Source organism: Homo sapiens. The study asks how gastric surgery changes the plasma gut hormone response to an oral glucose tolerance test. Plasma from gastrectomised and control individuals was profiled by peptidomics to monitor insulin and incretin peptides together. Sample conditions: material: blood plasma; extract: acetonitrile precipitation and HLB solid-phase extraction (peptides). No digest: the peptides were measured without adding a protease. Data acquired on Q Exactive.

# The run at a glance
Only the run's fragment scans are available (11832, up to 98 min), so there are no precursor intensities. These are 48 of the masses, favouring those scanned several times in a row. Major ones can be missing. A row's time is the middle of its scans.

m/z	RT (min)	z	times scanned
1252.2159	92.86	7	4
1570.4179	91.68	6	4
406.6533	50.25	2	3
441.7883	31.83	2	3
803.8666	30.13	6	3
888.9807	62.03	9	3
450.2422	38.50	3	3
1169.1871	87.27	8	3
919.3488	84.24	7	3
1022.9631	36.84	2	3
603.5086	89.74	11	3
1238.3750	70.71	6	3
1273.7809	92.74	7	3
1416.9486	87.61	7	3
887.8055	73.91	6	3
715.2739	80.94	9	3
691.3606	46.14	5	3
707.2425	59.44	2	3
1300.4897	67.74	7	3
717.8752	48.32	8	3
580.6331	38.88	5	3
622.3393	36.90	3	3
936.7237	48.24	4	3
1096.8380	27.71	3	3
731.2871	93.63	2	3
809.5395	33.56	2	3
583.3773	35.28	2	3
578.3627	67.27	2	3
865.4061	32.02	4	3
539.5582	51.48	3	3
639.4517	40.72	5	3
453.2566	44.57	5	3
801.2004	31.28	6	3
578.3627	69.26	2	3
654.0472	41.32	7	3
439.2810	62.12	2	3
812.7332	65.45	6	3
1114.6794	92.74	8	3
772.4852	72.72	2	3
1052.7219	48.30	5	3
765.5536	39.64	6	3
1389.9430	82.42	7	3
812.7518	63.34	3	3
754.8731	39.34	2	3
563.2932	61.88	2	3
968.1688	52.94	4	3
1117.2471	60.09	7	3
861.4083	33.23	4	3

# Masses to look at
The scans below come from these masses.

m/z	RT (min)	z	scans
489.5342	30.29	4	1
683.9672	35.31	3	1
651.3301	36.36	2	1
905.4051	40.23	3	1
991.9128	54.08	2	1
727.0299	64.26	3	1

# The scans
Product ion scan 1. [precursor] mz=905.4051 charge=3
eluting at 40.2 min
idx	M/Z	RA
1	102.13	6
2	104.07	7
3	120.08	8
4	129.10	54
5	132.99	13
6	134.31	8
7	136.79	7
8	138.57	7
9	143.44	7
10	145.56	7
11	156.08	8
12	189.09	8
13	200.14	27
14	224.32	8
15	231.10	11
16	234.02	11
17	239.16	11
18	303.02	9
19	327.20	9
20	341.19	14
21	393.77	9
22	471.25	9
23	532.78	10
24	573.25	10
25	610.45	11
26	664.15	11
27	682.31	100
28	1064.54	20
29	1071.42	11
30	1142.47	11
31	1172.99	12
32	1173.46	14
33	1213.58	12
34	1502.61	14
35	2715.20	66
Peaks accounted for:
y1: 156.08
y3: 341.19
y6: 682.31
y9: 1071.42
y10: 1142.47
y20^2+: 1172.99
b2: 200.14
b11: 1213.58
ID: AKAVLEEDEEVTEEAEMEPEDKGH
Assignment confidence: 0.90

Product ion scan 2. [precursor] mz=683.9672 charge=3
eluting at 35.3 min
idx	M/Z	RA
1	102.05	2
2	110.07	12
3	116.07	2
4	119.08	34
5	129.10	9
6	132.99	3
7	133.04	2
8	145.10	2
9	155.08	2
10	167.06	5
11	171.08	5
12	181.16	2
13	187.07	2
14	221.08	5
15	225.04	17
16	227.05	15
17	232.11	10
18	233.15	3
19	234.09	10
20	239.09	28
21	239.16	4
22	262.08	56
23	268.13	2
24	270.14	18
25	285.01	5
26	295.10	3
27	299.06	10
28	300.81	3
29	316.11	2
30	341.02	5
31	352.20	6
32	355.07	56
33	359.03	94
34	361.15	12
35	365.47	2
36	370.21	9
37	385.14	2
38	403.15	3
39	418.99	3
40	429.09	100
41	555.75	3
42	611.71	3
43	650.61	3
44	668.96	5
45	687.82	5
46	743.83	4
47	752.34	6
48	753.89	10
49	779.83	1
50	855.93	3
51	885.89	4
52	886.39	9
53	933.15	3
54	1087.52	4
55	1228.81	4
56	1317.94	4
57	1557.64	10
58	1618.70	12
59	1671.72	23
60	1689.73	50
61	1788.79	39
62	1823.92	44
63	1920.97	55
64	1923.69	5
Peaks accounted for:
y2: 233.15
y3: 370.21
y9: 1087.52
y12^2+: 687.82
y13^2+: 752.34
y14: 1618.70
y15: 1689.73
y16: 1788.79
b2: 262.08
b3: 361.15
y3-H2O: 352.20
y13-NH3^2+: 743.83
y15-H2O: 1671.72
y16-H2O^2+: 885.89
y16-NH3^2+: 886.39
a2: 234.09
int. ADE: 316.11
int. ADES: 403.15
immonium E: 102.05
immonium H: 110.07
immonium C(cam): 133.04
ID: TC(cam)VADESAENC(cam)DKSLHTL
Assignment confidence: 0.90

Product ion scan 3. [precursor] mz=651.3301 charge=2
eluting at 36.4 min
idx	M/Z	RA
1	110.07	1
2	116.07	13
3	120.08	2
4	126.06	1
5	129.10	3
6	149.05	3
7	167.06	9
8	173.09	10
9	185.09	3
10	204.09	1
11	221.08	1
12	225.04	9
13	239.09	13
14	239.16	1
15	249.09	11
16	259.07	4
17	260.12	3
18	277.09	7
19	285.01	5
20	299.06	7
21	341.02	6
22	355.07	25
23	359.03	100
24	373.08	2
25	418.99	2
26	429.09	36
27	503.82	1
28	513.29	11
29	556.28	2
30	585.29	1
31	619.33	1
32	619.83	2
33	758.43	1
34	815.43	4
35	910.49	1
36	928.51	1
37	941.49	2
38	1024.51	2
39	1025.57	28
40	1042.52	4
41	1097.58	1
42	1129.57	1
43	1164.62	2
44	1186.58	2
Peaks accounted for:
y1: 116.07
y2: 173.09
y3: 260.12
y8: 815.43
y9: 928.51
y10: 1025.57
y10^2+: 513.29
b2: 277.09
b8: 941.49
b9: 1042.52
b10: 1129.57
b11: 1186.58
y6-NH3: 585.29
b2-H2O: 259.07
b9-H2O: 1024.51
b10-H2O^2+: 556.28
a2: 249.09
parent-CH4SO^2+: 619.33
ID: M(ox)EPLGRQLTSGP
Assignment confidence: 0.99

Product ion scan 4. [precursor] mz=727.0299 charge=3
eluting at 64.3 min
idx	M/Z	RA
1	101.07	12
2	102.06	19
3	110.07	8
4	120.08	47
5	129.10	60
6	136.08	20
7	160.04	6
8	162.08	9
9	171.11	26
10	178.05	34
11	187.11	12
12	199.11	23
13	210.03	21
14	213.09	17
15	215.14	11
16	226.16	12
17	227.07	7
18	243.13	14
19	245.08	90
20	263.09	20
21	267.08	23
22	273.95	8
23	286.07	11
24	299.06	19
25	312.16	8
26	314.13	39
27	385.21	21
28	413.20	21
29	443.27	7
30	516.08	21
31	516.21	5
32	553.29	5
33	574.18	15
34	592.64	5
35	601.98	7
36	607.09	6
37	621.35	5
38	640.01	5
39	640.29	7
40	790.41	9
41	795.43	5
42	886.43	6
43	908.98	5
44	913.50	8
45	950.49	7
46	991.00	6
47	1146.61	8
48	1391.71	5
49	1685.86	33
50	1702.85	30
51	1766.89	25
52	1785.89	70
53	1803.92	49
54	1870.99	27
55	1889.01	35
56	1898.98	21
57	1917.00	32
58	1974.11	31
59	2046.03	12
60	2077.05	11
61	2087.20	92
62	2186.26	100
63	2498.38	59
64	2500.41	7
Peaks accounted for:
y2: 263.09
y16: 1766.89
y18^2+: 991.00
b2: 199.11
b3: 314.13
b4: 413.20
b9: 886.43
b16: 1702.85
b17: 1803.92
b18: 1917.00
b19: 2046.03
y2-H2O: 245.08
b7-H2O: 640.29
b16-NH3: 1685.86
b17-H2O: 1785.89
b18-H2O: 1898.98
b18-NH3^2+: 950.49
a2: 171.11
a4: 385.21
a18: 1889.01
int. VS: 187.11
int. PD: 213.09
int. TL: 215.14
int. LE: 243.13
int. PDV: 312.16
immonium E: 102.06
immonium F: 120.08
ID: TPDVSSALDKLKEFGNTLED
Assignment confidence: 0.90

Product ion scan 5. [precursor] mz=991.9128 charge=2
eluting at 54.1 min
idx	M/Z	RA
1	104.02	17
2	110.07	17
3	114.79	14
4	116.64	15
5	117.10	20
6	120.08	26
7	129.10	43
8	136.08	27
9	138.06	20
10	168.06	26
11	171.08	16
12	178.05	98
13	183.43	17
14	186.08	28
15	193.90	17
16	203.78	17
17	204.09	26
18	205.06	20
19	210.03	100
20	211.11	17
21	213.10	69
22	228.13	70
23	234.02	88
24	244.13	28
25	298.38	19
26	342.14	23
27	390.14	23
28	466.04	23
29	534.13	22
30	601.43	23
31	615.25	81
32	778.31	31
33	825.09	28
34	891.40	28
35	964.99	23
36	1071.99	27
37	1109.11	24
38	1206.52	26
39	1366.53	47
Peaks accounted for:
y2: 213.10
y3: 342.14
y5: 615.25
y6: 778.31
y7: 891.40
y9: 1206.52
y10: 1366.53
b2: 228.13
b2-NH3: 211.11
immonium H: 110.07
immonium Y: 136.08
ID: VQM(ox)GNAC(cam)WELYC(cam)LEHG
Assignment confidence: 0.99

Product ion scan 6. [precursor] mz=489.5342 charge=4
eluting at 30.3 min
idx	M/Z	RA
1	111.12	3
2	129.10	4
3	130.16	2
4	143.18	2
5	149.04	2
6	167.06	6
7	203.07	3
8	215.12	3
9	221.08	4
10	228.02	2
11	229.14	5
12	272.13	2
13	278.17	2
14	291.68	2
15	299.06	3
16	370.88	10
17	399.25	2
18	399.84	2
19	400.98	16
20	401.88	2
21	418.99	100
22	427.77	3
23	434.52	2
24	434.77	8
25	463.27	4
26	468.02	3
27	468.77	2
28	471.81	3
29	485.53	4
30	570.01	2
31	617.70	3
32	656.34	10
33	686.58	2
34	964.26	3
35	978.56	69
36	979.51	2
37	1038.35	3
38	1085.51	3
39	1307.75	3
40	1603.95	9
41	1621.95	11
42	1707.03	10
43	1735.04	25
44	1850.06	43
Peaks accounted for:
y2: 221.08
b2: 272.13
b5: 656.34
b14: 1621.95
b15: 1735.04
b16: 1850.06
y2-H2O: 203.07
b14-H2O: 1603.95
a15: 1707.03
ID: RDRIDIANARAKKLIDS
Assignment confidence: 0.90

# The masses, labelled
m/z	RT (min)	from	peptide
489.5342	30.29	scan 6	RDRIDIANARAKKLIDS
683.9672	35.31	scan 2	TC(cam)VADESAENC(cam)DKSLHTL
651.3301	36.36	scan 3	M(ox)EPLGRQLTSGP
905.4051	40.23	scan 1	AKAVLEEDEEVTEEAEMEPEDKGH
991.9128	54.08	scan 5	VQM(ox)GNAC(cam)WELYC(cam)LEHG
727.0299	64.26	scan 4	TPDVSSALDKLKEFGNTLED